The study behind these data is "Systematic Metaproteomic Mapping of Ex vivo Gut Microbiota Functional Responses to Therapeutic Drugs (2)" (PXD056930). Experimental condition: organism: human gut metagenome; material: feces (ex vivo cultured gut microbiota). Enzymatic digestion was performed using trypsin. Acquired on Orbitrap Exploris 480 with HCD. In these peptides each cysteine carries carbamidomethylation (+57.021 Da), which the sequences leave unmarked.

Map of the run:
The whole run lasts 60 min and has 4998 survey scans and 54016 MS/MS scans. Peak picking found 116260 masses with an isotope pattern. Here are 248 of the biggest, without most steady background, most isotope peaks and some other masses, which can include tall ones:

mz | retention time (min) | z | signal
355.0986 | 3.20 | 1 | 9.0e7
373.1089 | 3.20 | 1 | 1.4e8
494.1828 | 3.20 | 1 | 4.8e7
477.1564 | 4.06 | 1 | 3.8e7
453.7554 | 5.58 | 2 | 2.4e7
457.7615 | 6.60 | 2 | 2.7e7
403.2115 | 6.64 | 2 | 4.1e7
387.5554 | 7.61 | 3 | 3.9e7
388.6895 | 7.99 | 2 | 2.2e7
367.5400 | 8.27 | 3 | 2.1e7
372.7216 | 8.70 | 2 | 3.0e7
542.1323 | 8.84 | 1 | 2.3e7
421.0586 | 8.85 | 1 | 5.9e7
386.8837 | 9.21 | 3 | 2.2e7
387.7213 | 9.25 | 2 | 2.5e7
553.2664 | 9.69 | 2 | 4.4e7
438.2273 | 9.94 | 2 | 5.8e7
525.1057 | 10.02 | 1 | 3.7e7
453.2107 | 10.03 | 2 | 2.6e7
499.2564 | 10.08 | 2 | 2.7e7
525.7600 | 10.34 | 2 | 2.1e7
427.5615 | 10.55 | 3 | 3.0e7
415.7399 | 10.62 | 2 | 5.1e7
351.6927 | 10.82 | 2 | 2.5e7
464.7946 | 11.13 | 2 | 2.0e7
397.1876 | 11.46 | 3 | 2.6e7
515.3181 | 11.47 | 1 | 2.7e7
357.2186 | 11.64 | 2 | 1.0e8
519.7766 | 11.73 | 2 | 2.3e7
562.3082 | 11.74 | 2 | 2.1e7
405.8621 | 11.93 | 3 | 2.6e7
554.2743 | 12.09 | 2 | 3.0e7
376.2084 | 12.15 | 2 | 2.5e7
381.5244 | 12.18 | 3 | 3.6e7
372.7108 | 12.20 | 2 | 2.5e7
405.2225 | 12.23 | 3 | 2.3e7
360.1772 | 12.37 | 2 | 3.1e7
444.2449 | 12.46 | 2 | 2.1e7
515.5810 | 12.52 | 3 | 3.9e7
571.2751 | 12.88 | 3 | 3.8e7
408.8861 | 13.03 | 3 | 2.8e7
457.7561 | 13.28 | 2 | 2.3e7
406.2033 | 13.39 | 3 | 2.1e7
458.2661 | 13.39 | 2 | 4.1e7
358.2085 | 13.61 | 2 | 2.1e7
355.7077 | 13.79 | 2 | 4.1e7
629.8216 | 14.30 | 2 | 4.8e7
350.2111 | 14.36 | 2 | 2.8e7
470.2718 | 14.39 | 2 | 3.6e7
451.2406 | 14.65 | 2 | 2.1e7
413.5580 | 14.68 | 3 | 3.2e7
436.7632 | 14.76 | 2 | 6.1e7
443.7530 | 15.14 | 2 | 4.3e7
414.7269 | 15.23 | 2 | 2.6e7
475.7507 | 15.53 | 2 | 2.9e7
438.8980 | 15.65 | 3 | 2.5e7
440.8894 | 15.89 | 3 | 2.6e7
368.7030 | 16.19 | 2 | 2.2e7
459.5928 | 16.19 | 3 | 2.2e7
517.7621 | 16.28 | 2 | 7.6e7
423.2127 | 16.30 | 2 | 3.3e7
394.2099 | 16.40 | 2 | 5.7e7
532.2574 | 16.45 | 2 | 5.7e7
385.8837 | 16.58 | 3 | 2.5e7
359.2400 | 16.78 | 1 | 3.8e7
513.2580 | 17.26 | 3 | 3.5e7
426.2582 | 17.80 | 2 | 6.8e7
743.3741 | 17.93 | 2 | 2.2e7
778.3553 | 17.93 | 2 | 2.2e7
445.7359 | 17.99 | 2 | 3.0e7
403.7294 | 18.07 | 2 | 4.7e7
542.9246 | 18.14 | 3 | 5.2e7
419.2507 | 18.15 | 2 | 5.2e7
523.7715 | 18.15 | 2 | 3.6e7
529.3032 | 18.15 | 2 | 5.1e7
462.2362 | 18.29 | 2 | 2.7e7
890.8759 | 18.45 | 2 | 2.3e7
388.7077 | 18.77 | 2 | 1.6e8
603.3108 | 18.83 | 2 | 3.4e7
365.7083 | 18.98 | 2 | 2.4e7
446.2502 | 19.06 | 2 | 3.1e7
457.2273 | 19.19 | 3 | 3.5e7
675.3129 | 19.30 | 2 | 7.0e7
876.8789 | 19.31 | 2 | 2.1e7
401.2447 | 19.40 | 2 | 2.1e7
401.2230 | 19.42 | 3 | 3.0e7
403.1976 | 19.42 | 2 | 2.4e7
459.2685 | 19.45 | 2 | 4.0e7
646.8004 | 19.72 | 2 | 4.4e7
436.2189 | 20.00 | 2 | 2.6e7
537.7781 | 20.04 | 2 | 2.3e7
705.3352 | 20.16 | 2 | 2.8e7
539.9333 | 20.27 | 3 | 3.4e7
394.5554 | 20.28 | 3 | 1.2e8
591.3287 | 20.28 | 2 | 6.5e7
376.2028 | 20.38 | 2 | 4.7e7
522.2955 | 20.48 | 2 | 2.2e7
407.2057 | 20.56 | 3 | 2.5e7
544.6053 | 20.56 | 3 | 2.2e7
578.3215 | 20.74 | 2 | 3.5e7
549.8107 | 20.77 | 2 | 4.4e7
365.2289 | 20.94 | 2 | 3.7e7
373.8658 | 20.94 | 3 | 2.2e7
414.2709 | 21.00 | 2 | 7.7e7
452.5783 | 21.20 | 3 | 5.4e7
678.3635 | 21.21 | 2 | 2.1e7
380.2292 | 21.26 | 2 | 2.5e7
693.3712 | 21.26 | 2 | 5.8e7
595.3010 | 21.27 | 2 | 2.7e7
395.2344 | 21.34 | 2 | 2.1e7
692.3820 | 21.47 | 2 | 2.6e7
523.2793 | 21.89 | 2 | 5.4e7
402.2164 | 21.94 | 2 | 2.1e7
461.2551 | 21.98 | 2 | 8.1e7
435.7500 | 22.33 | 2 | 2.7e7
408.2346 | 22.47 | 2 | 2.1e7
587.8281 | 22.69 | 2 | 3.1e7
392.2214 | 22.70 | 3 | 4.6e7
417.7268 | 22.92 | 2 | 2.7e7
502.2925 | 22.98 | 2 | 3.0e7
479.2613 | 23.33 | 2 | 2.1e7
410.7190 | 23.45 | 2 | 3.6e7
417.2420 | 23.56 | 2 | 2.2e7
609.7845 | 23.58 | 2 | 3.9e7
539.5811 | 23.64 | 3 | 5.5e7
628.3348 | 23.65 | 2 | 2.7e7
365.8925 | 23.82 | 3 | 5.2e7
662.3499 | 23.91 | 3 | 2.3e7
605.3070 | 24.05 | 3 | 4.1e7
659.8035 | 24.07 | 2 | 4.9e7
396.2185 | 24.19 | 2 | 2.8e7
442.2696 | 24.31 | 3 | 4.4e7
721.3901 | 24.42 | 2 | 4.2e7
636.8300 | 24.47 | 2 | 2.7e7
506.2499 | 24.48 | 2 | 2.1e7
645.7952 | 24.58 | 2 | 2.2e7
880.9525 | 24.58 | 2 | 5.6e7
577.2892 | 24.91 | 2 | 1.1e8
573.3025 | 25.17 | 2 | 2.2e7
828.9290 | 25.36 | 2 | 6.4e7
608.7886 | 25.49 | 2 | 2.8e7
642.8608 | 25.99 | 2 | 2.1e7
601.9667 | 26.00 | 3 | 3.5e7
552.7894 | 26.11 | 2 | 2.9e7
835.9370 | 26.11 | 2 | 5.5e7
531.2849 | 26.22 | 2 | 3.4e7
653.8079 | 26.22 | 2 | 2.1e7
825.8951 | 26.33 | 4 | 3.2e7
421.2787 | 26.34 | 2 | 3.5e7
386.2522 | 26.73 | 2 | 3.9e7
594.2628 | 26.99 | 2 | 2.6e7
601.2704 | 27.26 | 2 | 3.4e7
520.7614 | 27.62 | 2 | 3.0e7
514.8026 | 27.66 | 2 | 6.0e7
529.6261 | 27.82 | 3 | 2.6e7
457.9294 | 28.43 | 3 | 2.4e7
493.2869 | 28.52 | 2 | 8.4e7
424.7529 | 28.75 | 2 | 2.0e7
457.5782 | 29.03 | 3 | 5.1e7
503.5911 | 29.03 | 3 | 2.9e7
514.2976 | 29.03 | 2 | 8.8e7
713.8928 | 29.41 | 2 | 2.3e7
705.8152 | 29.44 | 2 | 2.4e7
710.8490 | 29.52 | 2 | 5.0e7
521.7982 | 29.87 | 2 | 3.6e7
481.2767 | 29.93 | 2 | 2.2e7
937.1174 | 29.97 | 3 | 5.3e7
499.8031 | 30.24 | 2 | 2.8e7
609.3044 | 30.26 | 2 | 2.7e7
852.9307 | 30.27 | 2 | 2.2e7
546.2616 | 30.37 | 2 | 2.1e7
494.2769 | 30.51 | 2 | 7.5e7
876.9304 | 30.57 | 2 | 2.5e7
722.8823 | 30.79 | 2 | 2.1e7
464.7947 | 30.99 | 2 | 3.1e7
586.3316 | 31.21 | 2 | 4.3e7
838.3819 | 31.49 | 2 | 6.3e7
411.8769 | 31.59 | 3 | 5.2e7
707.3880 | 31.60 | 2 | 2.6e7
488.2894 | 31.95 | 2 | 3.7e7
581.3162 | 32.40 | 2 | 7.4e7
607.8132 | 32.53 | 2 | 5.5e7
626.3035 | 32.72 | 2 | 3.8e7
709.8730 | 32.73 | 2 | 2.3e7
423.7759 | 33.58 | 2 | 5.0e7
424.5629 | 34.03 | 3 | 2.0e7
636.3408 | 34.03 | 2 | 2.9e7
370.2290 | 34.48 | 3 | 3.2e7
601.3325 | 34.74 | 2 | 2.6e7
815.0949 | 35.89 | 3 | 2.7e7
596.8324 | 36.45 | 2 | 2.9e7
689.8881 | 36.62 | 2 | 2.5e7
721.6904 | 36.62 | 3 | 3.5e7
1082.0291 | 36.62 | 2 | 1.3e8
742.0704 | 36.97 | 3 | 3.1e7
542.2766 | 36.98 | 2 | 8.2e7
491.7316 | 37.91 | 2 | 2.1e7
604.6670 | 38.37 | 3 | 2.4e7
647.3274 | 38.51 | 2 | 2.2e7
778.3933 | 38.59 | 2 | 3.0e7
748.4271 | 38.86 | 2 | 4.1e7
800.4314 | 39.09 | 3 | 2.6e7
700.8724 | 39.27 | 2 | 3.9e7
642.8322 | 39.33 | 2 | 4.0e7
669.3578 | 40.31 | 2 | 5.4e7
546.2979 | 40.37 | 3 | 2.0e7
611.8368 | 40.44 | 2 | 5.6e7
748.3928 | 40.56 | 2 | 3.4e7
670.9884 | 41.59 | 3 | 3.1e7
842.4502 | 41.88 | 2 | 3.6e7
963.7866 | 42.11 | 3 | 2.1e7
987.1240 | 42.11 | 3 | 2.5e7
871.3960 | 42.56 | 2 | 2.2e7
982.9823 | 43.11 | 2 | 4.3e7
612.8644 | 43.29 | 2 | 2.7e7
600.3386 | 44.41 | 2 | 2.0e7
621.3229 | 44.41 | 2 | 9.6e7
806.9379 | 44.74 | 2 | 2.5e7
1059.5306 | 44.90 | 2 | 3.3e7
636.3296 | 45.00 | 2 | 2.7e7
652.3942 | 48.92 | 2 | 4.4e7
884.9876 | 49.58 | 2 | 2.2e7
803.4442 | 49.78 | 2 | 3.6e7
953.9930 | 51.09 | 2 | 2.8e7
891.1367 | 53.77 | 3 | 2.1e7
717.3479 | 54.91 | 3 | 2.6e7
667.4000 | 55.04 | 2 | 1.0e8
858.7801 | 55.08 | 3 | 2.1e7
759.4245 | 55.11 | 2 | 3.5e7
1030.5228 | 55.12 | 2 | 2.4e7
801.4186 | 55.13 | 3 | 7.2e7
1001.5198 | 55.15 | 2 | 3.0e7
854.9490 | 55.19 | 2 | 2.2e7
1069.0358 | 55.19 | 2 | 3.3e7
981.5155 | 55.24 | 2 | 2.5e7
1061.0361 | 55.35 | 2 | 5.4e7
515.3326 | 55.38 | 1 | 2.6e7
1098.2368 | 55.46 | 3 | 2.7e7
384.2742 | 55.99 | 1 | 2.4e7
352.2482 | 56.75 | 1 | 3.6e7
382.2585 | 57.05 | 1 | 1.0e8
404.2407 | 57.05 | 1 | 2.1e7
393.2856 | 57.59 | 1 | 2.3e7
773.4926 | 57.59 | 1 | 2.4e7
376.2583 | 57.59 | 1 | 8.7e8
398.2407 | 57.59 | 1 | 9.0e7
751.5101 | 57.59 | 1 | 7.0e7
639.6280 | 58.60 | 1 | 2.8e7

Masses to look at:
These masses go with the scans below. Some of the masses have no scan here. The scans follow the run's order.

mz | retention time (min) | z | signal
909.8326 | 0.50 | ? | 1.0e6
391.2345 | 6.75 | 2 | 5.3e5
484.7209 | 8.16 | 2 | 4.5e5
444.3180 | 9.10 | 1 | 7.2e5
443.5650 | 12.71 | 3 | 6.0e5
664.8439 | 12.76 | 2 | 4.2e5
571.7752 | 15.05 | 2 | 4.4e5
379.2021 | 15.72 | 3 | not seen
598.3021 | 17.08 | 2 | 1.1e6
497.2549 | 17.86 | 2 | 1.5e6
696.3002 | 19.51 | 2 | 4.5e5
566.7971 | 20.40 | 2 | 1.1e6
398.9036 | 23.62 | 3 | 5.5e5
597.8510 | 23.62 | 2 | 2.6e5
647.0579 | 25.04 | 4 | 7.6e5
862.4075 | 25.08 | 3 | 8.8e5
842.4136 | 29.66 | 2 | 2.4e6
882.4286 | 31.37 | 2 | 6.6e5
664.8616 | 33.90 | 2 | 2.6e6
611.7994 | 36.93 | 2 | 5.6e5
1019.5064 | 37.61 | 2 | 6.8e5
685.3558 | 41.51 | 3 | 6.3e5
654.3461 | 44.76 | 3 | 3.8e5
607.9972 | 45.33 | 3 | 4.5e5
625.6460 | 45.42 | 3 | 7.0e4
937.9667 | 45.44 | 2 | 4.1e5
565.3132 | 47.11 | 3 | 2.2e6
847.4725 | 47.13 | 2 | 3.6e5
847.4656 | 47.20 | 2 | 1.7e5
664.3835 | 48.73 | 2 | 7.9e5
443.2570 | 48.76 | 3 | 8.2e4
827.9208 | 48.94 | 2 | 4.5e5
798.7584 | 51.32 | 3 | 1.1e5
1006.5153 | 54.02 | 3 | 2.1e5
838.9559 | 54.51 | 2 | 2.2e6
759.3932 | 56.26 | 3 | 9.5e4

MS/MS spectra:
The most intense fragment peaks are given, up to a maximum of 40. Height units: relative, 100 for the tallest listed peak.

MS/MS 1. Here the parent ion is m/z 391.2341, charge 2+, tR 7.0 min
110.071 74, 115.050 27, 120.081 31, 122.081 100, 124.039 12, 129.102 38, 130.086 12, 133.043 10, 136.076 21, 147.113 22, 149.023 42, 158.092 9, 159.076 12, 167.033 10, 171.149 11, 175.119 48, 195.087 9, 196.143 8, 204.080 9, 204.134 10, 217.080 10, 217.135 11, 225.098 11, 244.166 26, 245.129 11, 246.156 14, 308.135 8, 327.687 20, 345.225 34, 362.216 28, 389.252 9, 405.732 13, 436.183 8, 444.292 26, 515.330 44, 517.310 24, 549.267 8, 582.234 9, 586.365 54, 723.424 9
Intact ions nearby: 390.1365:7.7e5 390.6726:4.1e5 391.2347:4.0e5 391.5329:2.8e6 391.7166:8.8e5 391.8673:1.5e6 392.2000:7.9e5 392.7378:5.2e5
Match: unidentified
Some peaks fit a peptide that may have been co-isolated: GGM[Oxidation]TSHAAVVAR, charge 3, m/z 391.53; its peaks: b2 115.050, y1 175.119, y2 246.156, y3 345.225, y4 444.292, y5 515.330, y6 586.365, y7 723.424

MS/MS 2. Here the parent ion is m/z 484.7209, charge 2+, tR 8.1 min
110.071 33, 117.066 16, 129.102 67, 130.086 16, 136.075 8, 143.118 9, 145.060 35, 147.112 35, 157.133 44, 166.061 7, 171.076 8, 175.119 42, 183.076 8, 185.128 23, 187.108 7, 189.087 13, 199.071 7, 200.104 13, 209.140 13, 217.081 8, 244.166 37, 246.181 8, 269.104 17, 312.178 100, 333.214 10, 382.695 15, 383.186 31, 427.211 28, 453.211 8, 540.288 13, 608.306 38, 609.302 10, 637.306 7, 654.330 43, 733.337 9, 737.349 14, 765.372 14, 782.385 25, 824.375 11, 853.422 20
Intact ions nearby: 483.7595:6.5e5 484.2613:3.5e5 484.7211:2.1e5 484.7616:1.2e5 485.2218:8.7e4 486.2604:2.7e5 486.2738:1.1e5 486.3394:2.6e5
Match: SGSEGSMSVK (0.99)
Explained peaks:
117.066: a2
129.102: y1-H2O
130.086: y1-NH3
145.060: b2
147.112: y1
246.181: y2
333.214: y3
608.306: y6
737.349: y7
824.375: y8

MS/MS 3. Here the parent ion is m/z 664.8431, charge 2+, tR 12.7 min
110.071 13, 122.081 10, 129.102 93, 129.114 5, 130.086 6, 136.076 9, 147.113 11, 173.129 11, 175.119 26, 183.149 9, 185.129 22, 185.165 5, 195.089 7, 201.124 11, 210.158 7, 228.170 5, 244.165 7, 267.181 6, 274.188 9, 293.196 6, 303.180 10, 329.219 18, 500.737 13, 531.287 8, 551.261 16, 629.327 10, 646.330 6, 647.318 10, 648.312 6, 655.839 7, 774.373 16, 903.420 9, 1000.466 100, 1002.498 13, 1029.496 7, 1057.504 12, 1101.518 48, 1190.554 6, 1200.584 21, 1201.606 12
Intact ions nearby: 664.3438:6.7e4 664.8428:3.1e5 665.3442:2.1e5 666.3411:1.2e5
Match: KVTPENEVEAGR (0.99)
Explained peaks:
129.114: imm R
173.129: internal VT-CO
175.119: y1
201.124: internal VT
210.158: b2-H2O
228.170: b2
303.180: y3
329.219: b3
500.737: y9(2+)
531.287: y5
551.261: y10(2+)
655.839: precursor-H2O(2+)
774.373: y7
903.420: y8
1000.466: y9
1101.518: y10
1200.584: y11

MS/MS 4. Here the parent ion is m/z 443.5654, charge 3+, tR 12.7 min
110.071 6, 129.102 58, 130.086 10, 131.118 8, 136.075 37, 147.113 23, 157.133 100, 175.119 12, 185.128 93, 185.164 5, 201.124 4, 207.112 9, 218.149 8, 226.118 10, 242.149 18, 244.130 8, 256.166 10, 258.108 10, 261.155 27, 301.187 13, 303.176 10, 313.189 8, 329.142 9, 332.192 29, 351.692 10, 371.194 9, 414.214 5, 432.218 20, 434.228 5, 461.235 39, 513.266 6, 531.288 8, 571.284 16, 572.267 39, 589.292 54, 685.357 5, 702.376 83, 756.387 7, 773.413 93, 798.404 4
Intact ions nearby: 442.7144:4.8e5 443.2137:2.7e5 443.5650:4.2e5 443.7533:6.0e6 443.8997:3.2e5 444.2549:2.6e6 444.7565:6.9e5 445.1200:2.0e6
The same neutral mass as scan 3, at another charge and at about the same time. Recurring here: that scan's y1, y3 and y5.
Match: KVTPENEVEAGR (0.90)
Explained peaks:
175.119: y1
303.176: y3
414.214: y4-H2O
432.218: y4
531.288: y5
798.404: b7

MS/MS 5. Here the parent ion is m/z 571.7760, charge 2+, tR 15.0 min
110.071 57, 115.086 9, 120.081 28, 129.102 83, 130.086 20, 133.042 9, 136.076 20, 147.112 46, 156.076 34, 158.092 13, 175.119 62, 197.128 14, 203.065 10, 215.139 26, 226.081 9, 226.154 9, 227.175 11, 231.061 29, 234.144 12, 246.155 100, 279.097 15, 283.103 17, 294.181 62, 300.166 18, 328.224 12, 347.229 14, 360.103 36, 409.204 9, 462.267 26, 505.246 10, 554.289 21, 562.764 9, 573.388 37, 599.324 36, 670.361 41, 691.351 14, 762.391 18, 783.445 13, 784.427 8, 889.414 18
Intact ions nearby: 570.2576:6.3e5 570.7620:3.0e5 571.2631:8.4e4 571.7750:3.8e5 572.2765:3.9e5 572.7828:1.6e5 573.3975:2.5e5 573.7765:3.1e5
Match: DDELAHSSIR (0.99)
Explained peaks:
110.071: imm H
158.092: y1-NH3
175.119: y1
203.065: a2
231.061: b2
300.166: y5(2+)
360.103: b3
462.267: y4
562.764: precursor-H2O(2+)
599.324: y5
670.361: y6
783.445: y7

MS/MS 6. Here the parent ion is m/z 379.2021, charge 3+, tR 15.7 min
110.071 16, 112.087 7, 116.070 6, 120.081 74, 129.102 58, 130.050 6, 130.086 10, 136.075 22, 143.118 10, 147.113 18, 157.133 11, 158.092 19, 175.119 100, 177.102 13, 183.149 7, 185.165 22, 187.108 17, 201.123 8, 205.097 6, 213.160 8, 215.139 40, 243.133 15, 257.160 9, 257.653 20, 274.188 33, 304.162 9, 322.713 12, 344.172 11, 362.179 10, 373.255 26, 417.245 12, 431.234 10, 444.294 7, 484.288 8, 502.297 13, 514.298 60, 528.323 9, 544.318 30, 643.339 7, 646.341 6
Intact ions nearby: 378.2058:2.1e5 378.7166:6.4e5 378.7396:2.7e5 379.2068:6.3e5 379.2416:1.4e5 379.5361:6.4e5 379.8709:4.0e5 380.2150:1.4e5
Match: unknown

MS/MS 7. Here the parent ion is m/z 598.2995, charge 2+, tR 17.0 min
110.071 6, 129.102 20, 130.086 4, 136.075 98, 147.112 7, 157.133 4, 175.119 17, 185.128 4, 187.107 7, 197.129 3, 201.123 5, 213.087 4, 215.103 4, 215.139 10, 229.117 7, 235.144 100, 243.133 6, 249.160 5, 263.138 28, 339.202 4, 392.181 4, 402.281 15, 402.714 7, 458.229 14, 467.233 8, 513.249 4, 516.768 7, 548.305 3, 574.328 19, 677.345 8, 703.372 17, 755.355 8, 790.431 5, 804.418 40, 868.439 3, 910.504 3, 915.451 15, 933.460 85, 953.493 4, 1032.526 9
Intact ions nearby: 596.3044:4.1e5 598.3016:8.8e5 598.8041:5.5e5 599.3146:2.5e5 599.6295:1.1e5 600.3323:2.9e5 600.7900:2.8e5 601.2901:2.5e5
Match: YVETEGDKVR (0.99)
Explained peaks:
136.075: imm Y
175.119: y1
201.123: internal VE-CO
229.117: internal VE
235.144: a2
263.138: b2
392.181: b3
402.281: y3
402.714: y7(2+)
458.229: y8-H2O(2+)
467.233: y8(2+)
516.768: y9(2+)
574.328: y5
703.372: y6
804.418: y7
915.451: y8-H2O
933.460: y8
1032.526: y9

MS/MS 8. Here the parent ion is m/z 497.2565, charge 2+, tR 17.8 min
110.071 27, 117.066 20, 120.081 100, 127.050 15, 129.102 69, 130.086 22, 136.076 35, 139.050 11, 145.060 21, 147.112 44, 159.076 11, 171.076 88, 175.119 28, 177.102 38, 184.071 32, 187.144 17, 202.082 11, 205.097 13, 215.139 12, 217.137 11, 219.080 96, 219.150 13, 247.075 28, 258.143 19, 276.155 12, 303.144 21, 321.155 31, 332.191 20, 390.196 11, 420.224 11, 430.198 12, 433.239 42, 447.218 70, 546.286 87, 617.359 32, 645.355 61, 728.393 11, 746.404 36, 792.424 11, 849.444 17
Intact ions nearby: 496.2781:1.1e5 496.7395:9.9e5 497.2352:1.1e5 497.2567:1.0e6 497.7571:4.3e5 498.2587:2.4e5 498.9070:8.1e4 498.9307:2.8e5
Match: GSGFVVGNEK (0.99)
Explained peaks:
117.066: a2
120.081: imm F
127.050: b2-H2O
129.102: y1-H2O
130.086: y1-NH3
145.060: b2
147.112: y1
177.102: internal GF-CO
184.071: b3-H2O
202.082: b3
205.097: internal GF
258.143: y2-H2O
276.155: y2
390.196: y3
447.218: y4
546.286: y5
645.355: y6
792.424: y7
849.444: y8

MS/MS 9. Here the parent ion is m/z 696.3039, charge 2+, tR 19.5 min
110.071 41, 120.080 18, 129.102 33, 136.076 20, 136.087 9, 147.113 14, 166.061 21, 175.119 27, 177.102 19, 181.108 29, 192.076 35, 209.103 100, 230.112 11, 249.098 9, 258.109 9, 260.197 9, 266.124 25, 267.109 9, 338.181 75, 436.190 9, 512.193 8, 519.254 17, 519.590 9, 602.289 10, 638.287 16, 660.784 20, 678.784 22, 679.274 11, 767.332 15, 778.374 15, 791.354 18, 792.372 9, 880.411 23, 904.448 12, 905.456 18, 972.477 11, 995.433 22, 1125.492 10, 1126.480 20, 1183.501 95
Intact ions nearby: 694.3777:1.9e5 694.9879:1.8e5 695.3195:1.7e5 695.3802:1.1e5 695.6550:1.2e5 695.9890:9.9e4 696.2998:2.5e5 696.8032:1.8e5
Match: AHGMDIEGQDYR (0.99)
Explained peaks:
110.071: imm H
136.076: imm Y
175.119: y1
181.108: a2
209.103: b2
266.124: b3
338.181: y2
512.193: b5
638.287: y5
660.784: y11(2+)
767.332: y6
880.411: y7
995.433: y8
1126.480: y9
1183.501: y10

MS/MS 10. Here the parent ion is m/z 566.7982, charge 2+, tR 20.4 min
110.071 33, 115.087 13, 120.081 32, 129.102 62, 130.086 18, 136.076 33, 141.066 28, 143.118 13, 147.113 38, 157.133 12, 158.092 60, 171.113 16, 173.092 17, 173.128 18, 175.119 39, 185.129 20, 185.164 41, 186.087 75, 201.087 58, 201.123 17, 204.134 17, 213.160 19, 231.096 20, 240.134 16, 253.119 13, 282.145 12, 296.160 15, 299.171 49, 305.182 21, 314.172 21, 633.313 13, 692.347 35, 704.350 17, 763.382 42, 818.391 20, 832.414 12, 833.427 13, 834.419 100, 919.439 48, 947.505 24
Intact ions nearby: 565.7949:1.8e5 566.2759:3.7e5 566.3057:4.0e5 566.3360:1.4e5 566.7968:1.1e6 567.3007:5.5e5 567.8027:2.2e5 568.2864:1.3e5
Match: NAIAAGFQGQR (0.80); alternatively NALAAGFQGQR (0.20)
Explained peaks for the leading candidate:
120.081: imm F
158.092: a2
175.119: y1
186.087: b2
282.145: b3-NH3
299.171: b3
692.347: y6
763.382: y7
834.419: y8
947.505: y9

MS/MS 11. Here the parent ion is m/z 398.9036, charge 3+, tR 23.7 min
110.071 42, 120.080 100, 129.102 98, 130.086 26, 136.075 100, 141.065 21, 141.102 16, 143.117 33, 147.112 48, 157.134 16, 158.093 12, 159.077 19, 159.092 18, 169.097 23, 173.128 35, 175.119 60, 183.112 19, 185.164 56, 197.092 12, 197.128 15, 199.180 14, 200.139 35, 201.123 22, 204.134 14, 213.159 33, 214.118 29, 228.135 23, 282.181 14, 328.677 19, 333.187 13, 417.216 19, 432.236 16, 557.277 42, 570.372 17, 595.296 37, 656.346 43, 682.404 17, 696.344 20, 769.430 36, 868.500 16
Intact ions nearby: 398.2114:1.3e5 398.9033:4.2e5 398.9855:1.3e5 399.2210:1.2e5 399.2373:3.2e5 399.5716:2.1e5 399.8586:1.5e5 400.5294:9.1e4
Match: VNLVIVSHSAR (0.99)
Explained peaks:
110.071: imm H
158.093: y1-NH3
175.119: y1
197.092: b2-NH3
214.118: b2
328.677: y6(2+)
333.187: y3
557.277: y5
656.346: y6
769.430: y7
868.500: y8

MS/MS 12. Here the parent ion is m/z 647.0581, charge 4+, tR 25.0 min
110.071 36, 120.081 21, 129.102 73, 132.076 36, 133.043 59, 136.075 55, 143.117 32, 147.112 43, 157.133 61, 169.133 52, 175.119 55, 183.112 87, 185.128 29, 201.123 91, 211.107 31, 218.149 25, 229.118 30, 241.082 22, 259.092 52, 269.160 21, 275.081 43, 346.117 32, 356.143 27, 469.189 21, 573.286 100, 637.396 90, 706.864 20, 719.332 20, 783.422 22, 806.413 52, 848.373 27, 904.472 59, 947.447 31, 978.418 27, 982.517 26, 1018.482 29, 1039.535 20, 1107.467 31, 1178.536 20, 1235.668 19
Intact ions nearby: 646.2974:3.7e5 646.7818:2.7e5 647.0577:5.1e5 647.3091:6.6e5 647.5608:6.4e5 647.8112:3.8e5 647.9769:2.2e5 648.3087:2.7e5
Match: EVEEMCPVAQGVHHGAAPIPEEAK (0.90)
Explained peaks:
110.071: imm H
129.102: y1-H2O
133.043: imm C(cam)
147.112: y1
201.123: a2
211.107: b2-H2O
218.149: y2
229.118: b2
356.143: internal PEE
469.189: b4-H2O
573.286: y5
706.864: y14(2+)
783.422: y7
806.413: y16(2+)
904.472: y18(2+)
982.517: y10

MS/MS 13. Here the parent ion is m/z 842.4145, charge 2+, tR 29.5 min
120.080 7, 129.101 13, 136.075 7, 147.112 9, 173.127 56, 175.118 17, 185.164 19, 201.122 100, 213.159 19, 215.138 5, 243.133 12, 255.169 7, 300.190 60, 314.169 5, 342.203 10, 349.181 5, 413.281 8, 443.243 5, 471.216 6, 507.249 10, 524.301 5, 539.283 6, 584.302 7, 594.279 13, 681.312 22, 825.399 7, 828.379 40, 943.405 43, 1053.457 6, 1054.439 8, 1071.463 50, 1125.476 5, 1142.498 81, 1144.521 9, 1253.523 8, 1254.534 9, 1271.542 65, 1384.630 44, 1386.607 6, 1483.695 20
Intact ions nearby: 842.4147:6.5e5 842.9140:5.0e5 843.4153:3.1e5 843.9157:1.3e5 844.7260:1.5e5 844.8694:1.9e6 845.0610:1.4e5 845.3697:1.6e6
Match: TVVLEAQDFSSGTSSR (0.99)
Explained peaks:
120.080: imm F
173.127: a2
175.118: y1
185.164: internal VL-CO
201.122: b2
213.159: internal VL
215.138: internal LE-CO
243.133: internal LE
300.190: b3
314.169: internal LEA
342.203: internal VLE
349.181: y3
507.249: y5
524.301: b5-H2O
594.279: y6
681.312: y7
828.379: y8
943.405: y9
1053.457: y10-H2O
1054.439: y10-NH3
1071.463: y10
1125.476: y11-NH3
1142.498: y11
1253.523: y12-H2O
1254.534: y12-H2O M+1
1271.542: y12
1384.630: y13
1483.695: y14

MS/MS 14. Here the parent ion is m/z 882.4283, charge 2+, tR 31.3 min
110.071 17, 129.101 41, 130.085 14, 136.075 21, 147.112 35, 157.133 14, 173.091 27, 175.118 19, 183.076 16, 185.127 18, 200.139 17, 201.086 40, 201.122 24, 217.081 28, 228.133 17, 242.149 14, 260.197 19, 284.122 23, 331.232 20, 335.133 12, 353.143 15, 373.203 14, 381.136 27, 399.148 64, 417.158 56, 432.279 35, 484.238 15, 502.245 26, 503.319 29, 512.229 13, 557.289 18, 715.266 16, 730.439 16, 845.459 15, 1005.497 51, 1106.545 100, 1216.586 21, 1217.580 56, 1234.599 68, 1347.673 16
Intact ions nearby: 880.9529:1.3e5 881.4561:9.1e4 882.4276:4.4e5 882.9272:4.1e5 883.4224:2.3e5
Match: EATDIQTCDNIATALK (0.99)
Explained peaks:
129.101: y1-H2O
130.085: y1-NH3
147.112: y1
157.133: internal IA-CO
173.091: a2
183.076: b2-H2O
185.127: internal IA
200.139: internal NI-CO
201.086: b2
217.081: internal TD
228.133: internal NI
242.149: internal IQ
260.197: y2
284.122: b3-H2O
331.232: y3
399.148: b4-H2O
417.158: b4
432.279: y4
503.319: y5
512.229: b5-H2O
730.439: y7
845.459: y8
1005.497: y9
1106.545: y10
1216.586: y11-H2O
1217.580: y11-NH3
1234.599: y11
1347.673: y12

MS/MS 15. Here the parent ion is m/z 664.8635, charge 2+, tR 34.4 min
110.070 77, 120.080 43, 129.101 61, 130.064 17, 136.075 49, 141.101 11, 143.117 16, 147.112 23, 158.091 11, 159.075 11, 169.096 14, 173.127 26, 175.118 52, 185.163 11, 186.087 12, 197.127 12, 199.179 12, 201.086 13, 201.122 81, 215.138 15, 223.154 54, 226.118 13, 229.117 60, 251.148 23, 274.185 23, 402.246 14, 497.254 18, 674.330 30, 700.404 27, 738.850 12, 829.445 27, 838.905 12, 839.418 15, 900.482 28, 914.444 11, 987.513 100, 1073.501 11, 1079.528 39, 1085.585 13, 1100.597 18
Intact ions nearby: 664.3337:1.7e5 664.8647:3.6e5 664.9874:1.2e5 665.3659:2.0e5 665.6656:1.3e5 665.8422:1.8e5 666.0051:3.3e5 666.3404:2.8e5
Match: DLISAEANIGVAR (0.99)
Explained peaks:
158.091: y1-NH3
175.118: y1
201.122: a2
229.117: b2
402.246: y4
700.404: y7
829.445: y8
900.482: y9
987.513: y10
1100.597: y11

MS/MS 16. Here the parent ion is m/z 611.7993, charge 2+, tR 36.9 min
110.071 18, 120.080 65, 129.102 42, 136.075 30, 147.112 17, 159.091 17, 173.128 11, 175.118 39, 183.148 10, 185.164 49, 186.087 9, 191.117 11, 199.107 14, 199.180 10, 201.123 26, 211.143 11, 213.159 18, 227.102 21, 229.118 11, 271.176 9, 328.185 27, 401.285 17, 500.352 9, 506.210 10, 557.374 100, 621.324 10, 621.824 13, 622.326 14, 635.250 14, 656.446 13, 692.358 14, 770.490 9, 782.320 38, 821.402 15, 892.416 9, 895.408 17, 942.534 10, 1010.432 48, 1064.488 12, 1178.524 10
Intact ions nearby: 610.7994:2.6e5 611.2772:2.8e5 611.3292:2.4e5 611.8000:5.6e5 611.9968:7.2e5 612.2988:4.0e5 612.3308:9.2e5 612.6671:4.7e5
Match: VLDIFENCGR (0.99)
Explained peaks:
120.080: imm F
175.118: y1
185.164: a2
213.159: b2
328.185: b3
506.210: y4
635.250: y5
782.320: y6
895.408: y7
1010.432: y8

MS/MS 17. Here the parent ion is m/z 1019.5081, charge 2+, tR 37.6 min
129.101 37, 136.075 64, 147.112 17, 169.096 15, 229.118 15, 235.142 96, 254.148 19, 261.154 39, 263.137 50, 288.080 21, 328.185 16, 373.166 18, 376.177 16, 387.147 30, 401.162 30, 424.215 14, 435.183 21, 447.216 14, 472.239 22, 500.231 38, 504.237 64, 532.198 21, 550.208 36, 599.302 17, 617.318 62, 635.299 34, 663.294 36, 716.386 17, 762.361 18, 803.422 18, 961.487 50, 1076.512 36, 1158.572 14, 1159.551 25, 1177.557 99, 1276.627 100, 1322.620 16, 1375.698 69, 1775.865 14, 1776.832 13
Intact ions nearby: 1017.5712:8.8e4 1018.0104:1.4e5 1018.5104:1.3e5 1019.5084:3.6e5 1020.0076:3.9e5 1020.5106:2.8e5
Match: YVGDDIVVTDGTSVLGADNK (0.99)
Explained peaks:
129.101: y1-H2O
136.075: imm Y
147.112: y1
229.118: internal DI
235.142: a2
261.154: y2
263.137: b2
288.080: internal GDD
328.185: internal DIV
373.166: internal VTDG
376.177: y3
387.147: internal VGDD
401.162: internal GDDI
435.183: b4
447.216: y4
472.239: y10-H2O(2+)
504.237: y5
532.198: b5-H2O
550.208: b5
617.318: y6
635.299: a6
663.294: b6
716.386: y7
762.361: b7
803.422: y8
961.487: y10
1076.512: y11
1159.551: y12-H2O
1177.557: y12
1276.627: y13
1375.698: y14
1775.865: y18

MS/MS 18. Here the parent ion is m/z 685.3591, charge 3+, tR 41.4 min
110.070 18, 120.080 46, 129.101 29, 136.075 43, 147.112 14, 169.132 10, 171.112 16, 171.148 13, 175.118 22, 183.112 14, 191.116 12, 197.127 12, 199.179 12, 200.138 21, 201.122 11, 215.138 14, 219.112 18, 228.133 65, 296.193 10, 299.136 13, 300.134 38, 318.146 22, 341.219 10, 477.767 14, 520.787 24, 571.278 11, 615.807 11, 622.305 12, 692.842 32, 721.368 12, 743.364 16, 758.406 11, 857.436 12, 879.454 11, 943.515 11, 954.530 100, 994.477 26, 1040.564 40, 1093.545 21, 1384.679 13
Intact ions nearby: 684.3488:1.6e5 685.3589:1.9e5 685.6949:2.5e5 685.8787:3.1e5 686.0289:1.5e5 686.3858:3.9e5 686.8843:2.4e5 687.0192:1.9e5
Match: LNIIDTPGHVDFTVEVER (0.40); alternatively INIIDTPGHVDFTVEVER (0.40); alternatively INLIDTPGHVDFTVEVER (0.15)
Explained peaks for the leading candidate:
110.070: imm H
120.080: imm F
175.118: y1
200.138: a2
228.133: b2
341.219: b3
615.807: y10(2+)
692.842: y12(2+)
743.364: y13(2+)
879.454: y7
994.477: y8
1093.545: y9
1384.679: y12

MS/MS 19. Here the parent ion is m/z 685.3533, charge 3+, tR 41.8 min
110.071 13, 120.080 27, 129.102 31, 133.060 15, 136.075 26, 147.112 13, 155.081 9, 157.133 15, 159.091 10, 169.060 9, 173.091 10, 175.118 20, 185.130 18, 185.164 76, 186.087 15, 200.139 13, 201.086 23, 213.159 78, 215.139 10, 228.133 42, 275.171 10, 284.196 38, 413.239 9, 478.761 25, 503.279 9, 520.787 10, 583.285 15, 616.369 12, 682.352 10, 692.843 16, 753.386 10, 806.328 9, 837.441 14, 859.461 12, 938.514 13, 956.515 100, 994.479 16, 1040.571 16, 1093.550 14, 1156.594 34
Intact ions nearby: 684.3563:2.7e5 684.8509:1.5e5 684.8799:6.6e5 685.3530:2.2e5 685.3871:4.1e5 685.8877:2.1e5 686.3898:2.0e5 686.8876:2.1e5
Match: LNIIDTPGHVDFTVEVER (0.40); alternatively INIIDTPGHVDFTVEVER (0.40); alternatively INLIDTPGHVDFTVEVER (0.15)
Explained peaks for the leading candidate:
110.071: imm H
120.080: imm F
175.118: y1
200.139: a2
228.133: b2
692.843: y12(2+)
753.386: b14-NH3(2+)
994.479: y8
1093.550: y9
Likely co-fragmented peptide: VLAEPGWLEVAGK, charge 2, m/z 684.88; its peaks: y1 147.112, b2 213.159, y3 275.171, b3 284.196, b4 413.239, y5 503.279, y8 859.461, y9 956.515, y11 1156.594

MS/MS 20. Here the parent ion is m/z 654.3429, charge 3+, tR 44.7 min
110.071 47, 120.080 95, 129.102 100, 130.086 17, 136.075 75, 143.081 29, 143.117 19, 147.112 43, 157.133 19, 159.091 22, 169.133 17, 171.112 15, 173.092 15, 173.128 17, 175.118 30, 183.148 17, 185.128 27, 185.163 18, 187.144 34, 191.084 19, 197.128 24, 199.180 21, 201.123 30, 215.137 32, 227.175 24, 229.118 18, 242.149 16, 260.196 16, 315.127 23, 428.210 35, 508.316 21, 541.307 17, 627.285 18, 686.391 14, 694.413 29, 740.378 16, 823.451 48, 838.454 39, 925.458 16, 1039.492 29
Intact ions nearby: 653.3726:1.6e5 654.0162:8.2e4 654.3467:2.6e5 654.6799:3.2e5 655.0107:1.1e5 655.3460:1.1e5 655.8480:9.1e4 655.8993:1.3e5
Match: SMTGHLLGGAGGVESVFTIK (0.90)
Explained peaks:
110.071: imm H
120.080: imm F
129.102: y1-H2O
130.086: y1-NH3
147.112: y1
191.084: a2
260.196: y2
508.316: y4
627.285: b6
694.413: y6
740.378: b7
823.451: y7
925.458: b10
1039.492: b12

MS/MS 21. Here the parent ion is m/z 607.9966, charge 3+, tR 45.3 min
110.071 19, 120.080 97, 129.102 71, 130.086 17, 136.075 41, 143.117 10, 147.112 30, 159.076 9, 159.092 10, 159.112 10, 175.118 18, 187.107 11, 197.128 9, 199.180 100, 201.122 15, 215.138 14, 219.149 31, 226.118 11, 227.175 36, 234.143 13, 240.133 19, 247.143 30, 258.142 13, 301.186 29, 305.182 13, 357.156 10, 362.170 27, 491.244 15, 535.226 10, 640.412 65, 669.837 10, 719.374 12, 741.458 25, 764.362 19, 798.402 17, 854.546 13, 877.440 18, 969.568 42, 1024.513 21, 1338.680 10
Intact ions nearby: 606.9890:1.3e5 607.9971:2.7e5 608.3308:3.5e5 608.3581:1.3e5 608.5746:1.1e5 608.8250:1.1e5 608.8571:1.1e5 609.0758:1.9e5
Match: IIASVADKFICIADASK (0.99)
Explained peaks:
120.080: imm F
129.102: y1-H2O
130.086: y1-NH3
147.112: y1
159.076: internal AS
159.112: internal SV-CO
187.107: internal SV
199.180: a2
227.175: b2
234.143: y2
240.133: internal ASV-H2O
258.142: internal ASV
305.182: y3
491.244: y5
669.837: y12(2+)
719.374: y13(2+)
764.362: y7
798.402: y15(2+)
877.440: y8
1024.513: y9
1338.680: y12
Likely co-fragmented peptide: VFDLTPAAIIR, charge 2, m/z 608.36; its peaks: y1 175.118, b2 247.143, b3 362.170, y6 640.412, y7 741.458, y8 854.546, y9 969.568

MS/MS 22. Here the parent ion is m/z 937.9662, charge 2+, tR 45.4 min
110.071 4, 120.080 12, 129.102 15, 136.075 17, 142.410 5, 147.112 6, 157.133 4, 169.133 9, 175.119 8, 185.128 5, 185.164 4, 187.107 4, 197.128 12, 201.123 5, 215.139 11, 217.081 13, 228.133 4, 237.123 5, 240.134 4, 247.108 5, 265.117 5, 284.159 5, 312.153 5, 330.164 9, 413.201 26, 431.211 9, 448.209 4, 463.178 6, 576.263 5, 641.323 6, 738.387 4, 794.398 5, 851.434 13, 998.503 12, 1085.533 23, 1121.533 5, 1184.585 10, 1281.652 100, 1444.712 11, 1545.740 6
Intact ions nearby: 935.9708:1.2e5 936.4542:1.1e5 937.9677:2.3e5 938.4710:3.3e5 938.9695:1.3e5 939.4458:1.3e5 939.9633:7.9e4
Match: TDITYPVSFGGFTVQSR (0.99)
Explained peaks:
120.080: imm F
136.075: imm Y
169.133: internal PV-CO
175.119: y1
187.107: internal VS
197.128: internal PV
201.123: internal TV
215.139: internal IT
217.081: b2
228.133: internal VQ
237.123: internal TY-CO
247.108: internal TY-H2O
265.117: internal TY
284.159: internal PVS
312.153: b3-H2O
330.164: b3
413.201: b4-H2O
431.211: b4
576.263: b5-H2O
641.323: y12(2+)
851.434: y8
998.503: y9
1085.533: y10
1281.652: y12
1444.712: y13

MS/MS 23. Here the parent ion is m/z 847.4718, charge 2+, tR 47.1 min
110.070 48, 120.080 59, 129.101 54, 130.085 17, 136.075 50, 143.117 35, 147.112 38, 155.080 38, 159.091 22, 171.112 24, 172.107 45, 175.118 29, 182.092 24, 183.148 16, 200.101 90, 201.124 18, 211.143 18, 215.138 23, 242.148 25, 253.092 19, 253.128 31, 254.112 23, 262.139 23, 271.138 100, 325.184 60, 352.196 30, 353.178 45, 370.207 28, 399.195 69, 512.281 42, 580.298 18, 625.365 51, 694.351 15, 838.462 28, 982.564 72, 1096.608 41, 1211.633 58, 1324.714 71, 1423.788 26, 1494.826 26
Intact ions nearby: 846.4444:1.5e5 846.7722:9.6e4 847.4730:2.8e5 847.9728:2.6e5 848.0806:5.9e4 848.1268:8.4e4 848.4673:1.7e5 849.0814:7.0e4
Match: QAAVLDNPFILLHDK (0.99)
Explained peaks:
110.070: imm H
120.080: imm F
129.101: y1-H2O
130.085: y1-NH3
143.117: internal AV-CO
147.112: y1
171.112: internal AV
172.107: a2
182.092: b2-H2O
200.101: b2
242.148: internal AAV
253.092: internal HD
253.128: b3-H2O
254.112: b3-NH3
262.139: y2
271.138: b3
352.196: b4-H2O
353.178: b4-NH3
370.207: b4
399.195: y3
512.281: y4
580.298: b6-H2O
625.365: y5
694.351: b7-H2O
838.462: precursor-H2O(2+)
982.564: y8
1096.608: y9
1211.633: y10
1324.714: y11
1423.788: y12
1494.826: y13

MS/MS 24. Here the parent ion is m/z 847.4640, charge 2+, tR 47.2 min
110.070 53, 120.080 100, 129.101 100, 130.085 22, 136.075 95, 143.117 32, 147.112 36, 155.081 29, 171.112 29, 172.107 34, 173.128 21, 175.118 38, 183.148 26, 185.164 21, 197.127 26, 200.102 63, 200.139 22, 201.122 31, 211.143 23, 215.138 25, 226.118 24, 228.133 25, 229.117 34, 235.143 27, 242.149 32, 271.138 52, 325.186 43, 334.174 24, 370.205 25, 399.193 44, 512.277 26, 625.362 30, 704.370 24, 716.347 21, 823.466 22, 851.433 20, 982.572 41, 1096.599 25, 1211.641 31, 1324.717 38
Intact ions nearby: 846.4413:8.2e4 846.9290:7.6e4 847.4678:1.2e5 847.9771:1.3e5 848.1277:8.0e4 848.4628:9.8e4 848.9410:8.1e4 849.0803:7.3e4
Same precursor as scan 23 and at about the same time. The peaks in common include that scan's y1, y3, y4, y5, y8, y9, y10 and y11.
Match: QAAVLDNPFILLHDK (0.99)
Explained peaks:
110.070: imm H
120.080: imm F
129.101: y1-H2O
130.085: y1-NH3
143.117: internal AV-CO
147.112: y1
171.112: internal AV
172.107: a2
200.102: b2
201.122: internal LD-CO
229.117: internal LD
242.149: internal AAV
271.138: b3
370.205: b4
399.193: y3
512.277: y4
625.362: y5
982.572: y8
1096.599: y9
1211.641: y10
1324.717: y11

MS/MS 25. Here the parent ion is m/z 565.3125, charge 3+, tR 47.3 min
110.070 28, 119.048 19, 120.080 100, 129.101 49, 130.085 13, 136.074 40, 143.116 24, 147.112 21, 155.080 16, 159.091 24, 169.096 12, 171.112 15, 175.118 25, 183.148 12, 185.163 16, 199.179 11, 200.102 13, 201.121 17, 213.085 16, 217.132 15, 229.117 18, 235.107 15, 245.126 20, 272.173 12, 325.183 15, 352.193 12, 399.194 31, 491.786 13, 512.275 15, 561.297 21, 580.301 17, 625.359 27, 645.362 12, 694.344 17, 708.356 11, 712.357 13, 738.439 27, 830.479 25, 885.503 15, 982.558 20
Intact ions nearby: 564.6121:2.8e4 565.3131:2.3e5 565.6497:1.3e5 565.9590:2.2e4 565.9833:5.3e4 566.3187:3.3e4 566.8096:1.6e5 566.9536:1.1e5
Same neutral mass as scan 24, at another charge and at about the same time. Shared peaks include scan 24's b2, y1, y3, y4, y5 and y8.
Match: QAAVLDNPFILLHDK (0.99)
Explained peaks:
110.070: imm H
120.080: imm F
129.101: y1-H2O
130.085: y1-NH3
143.116: internal AV-CO
147.112: y1
171.112: internal AV
200.102: b2
201.121: internal LD-CO
217.132: internal PF-CO
229.117: internal LD
245.126: internal PF
352.193: b4-H2O
399.194: y3
491.786: y8(2+)
512.275: y4
580.301: b6-H2O
625.359: y5
694.344: b7-H2O
712.357: b7
738.439: y6
885.503: y7
982.558: y8

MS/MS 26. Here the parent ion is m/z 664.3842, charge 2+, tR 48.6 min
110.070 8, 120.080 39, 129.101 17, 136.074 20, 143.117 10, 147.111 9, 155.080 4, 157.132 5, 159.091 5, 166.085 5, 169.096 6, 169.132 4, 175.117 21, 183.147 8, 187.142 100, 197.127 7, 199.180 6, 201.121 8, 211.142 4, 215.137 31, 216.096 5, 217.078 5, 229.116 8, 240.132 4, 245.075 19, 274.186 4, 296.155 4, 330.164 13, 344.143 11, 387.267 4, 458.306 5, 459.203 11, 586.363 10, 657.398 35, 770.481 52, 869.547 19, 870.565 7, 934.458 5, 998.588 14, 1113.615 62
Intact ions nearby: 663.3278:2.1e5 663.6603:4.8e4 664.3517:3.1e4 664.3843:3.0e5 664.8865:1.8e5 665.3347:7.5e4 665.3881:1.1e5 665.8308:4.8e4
Match: TIDEVIAQALVR (0.99)
Explained peaks:
175.117: y1
187.142: a2
197.127: b2-H2O
201.121: internal ID-CO
215.137: b2
217.078: internal DE-CO
229.116: internal ID
245.075: internal DE
274.186: y2
330.164: b3
344.143: internal DEV
387.267: y3
458.306: y4
459.203: b4
586.363: y5
657.398: y6
770.481: y7
869.547: y8
998.588: y9
1113.615: y10

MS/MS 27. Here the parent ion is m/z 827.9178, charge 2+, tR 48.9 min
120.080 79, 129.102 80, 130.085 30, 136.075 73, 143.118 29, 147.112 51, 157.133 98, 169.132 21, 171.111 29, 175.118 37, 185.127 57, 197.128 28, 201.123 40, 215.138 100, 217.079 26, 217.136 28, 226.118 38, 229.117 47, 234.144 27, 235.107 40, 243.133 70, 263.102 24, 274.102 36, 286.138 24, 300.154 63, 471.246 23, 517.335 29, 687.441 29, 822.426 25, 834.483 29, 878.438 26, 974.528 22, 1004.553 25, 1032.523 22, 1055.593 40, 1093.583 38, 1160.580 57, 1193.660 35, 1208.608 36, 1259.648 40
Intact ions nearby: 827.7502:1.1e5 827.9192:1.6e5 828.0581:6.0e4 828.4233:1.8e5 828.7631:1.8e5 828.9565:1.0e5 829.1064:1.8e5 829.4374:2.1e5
Match: ALDFDGGEYGLGILSK (0.99)
Explained peaks:
120.080: imm F
129.102: y1-H2O
130.085: y1-NH3
136.075: imm Y
147.112: y1
157.133: a2
185.127: b2
234.144: y2
300.154: b3
517.335: y5
687.441: y7
1093.583: y11
1208.608: y12

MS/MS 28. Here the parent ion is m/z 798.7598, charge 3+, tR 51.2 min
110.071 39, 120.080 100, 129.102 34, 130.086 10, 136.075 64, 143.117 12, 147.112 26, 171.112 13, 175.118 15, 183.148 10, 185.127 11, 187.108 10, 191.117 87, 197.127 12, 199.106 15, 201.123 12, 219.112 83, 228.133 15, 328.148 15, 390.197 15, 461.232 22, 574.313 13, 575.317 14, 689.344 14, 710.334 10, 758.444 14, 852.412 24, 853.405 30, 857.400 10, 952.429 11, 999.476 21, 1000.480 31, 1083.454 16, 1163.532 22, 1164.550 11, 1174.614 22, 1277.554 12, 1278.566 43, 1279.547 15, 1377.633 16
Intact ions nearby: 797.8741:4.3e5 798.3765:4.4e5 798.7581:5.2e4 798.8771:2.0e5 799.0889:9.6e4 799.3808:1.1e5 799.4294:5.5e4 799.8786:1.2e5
Match: unknown

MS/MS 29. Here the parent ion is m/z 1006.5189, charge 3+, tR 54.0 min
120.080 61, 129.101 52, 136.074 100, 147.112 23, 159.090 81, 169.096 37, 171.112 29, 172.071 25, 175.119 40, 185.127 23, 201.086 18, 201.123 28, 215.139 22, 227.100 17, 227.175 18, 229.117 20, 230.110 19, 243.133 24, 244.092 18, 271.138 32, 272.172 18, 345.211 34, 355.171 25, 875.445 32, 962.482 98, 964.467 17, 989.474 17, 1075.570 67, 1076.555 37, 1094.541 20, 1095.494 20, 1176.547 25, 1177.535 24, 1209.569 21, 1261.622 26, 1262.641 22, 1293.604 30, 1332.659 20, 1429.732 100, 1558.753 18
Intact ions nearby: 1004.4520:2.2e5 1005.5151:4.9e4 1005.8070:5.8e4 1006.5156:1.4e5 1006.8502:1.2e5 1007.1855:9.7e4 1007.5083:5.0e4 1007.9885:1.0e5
Match: GNVVCQGQYGLVALEPAWISSTQIEAAR (0.90)
Explained peaks:
136.074: imm Y
159.090: imm W
169.096: internal PA
171.112: internal GL
172.071: b2
175.119: y1
185.127: internal AL
201.086: internal EA
201.123: internal IS
215.139: internal LE-CO
227.100: internal EP
230.110: internal TQ
243.133: internal LE
271.138: b3
875.445: y8
962.482: y9
1075.570: y10
1176.547: b11
1429.732: y13
1558.753: y14

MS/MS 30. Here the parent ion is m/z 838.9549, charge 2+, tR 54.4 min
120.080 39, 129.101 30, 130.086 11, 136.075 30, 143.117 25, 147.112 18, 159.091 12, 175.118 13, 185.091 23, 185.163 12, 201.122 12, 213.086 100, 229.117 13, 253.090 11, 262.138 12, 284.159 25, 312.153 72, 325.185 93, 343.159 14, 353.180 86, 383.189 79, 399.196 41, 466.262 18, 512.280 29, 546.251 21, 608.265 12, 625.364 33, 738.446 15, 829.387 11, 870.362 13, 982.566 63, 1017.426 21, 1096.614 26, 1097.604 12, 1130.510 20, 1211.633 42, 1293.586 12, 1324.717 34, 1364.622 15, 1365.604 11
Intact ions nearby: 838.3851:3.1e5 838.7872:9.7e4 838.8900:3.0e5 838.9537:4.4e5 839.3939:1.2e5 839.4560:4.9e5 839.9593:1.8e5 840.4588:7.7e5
Against scan 24, the neutral mass is about 17.02 Da lighter. Recurring here: that scan's y1, y3, y4, y5, y8, y9, y10 and y11. Moved by the same mass: scan 24's b4 to 353.180.
Match: [Gln->pyro-Glu]-QAAVLDNPFILLHDK (0.99)
Explained peaks:
120.080: imm F
129.101: y1-H2O
130.086: y1-NH3
147.112: y1
262.138: y2
325.185: a4
343.159: internal LDN
353.180: b4
399.196: y3
466.262: b5
512.280: y4
625.364: y5
738.446: y6
982.566: y8
1096.614: y9
1211.633: y10
1324.717: y11

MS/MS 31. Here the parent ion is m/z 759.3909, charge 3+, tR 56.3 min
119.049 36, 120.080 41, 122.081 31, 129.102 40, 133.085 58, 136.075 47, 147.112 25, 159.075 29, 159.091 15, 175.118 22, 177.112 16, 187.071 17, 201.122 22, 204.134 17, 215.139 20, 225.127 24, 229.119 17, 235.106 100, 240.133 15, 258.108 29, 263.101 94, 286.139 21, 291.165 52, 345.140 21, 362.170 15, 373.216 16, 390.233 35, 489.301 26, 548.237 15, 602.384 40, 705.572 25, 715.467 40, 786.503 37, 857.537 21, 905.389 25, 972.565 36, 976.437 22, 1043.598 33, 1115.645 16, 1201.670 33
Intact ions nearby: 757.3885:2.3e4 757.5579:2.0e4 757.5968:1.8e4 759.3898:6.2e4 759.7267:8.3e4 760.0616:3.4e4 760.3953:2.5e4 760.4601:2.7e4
Match: DFVGEVEEAVSAADAAIIVVSGK (0.99)
Explained peaks:
120.080: imm F
129.102: y1-H2O
147.112: y1
159.075: internal SA
187.071: internal GE
201.122: internal EV-CO
204.134: y2
229.119: internal EV
235.106: a2
258.108: internal AAD
263.101: b2
286.139: internal VGE
291.165: y3
345.140: internal SAAD
362.170: b3
390.233: y4
489.301: y5
548.237: b5
602.384: y6
715.467: y7
786.503: y8
857.537: y9
905.389: b8
972.565: y10
1043.598: y11
1201.670: y13

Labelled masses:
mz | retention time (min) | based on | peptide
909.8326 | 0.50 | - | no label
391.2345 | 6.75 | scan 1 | no label
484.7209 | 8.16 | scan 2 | SGSEGSMSVK
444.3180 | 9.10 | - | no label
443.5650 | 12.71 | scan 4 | KVTPENEVEAGR
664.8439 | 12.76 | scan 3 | KVTPENEVEAGR
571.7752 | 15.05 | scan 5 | DDELAHSSIR
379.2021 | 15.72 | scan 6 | no label
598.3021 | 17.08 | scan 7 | YVETEGDKVR
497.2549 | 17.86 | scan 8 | GSGFVVGNEK
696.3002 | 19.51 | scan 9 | AHGMDIEGQDYR
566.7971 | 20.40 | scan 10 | NAIAAGFQGQR (I or L uncertain)
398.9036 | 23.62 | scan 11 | VNLVIVSHSAR
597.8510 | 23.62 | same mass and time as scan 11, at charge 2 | VNLVIVSHSAR
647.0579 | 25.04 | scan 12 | EVEEMCPVAQGVHHGAAPIPEEAK
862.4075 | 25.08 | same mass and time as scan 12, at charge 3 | EVEEMCPVAQGVHHGAAPIPEEAK
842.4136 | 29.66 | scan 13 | TVVLEAQDFSSGTSSR
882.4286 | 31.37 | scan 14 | EATDIQTCDNIATALK
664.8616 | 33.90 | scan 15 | DLISAEANIGVAR
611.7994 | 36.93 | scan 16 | VLDIFENCGR
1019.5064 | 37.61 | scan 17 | YVGDDIVVTDGTSVLGADNK
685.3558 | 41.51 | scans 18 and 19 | LNIIDTPGHVDFTVEVER (I or L uncertain)
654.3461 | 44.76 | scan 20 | SMTGHLLGGAGGVESVFTIK
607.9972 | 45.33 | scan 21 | IIASVADKFICIADASK
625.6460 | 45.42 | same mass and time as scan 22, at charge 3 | TDITYPVSFGGFTVQSR
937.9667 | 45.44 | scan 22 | TDITYPVSFGGFTVQSR
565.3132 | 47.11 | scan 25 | QAAVLDNPFILLHDK
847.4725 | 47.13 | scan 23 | QAAVLDNPFILLHDK
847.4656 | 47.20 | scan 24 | QAAVLDNPFILLHDK
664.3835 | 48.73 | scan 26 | TIDEVIAQALVR
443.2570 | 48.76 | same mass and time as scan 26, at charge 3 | TIDEVIAQALVR
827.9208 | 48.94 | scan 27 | ALDFDGGEYGLGILSK
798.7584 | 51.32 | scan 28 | no label
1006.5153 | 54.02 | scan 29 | GNVVCQGQYGLVALEPAWISSTQIEAAR
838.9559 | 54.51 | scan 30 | [Gln->pyro-Glu]-QAAVLDNPFILLHDK
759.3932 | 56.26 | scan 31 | DFVGEVEEAVSAADAAIIVVSGK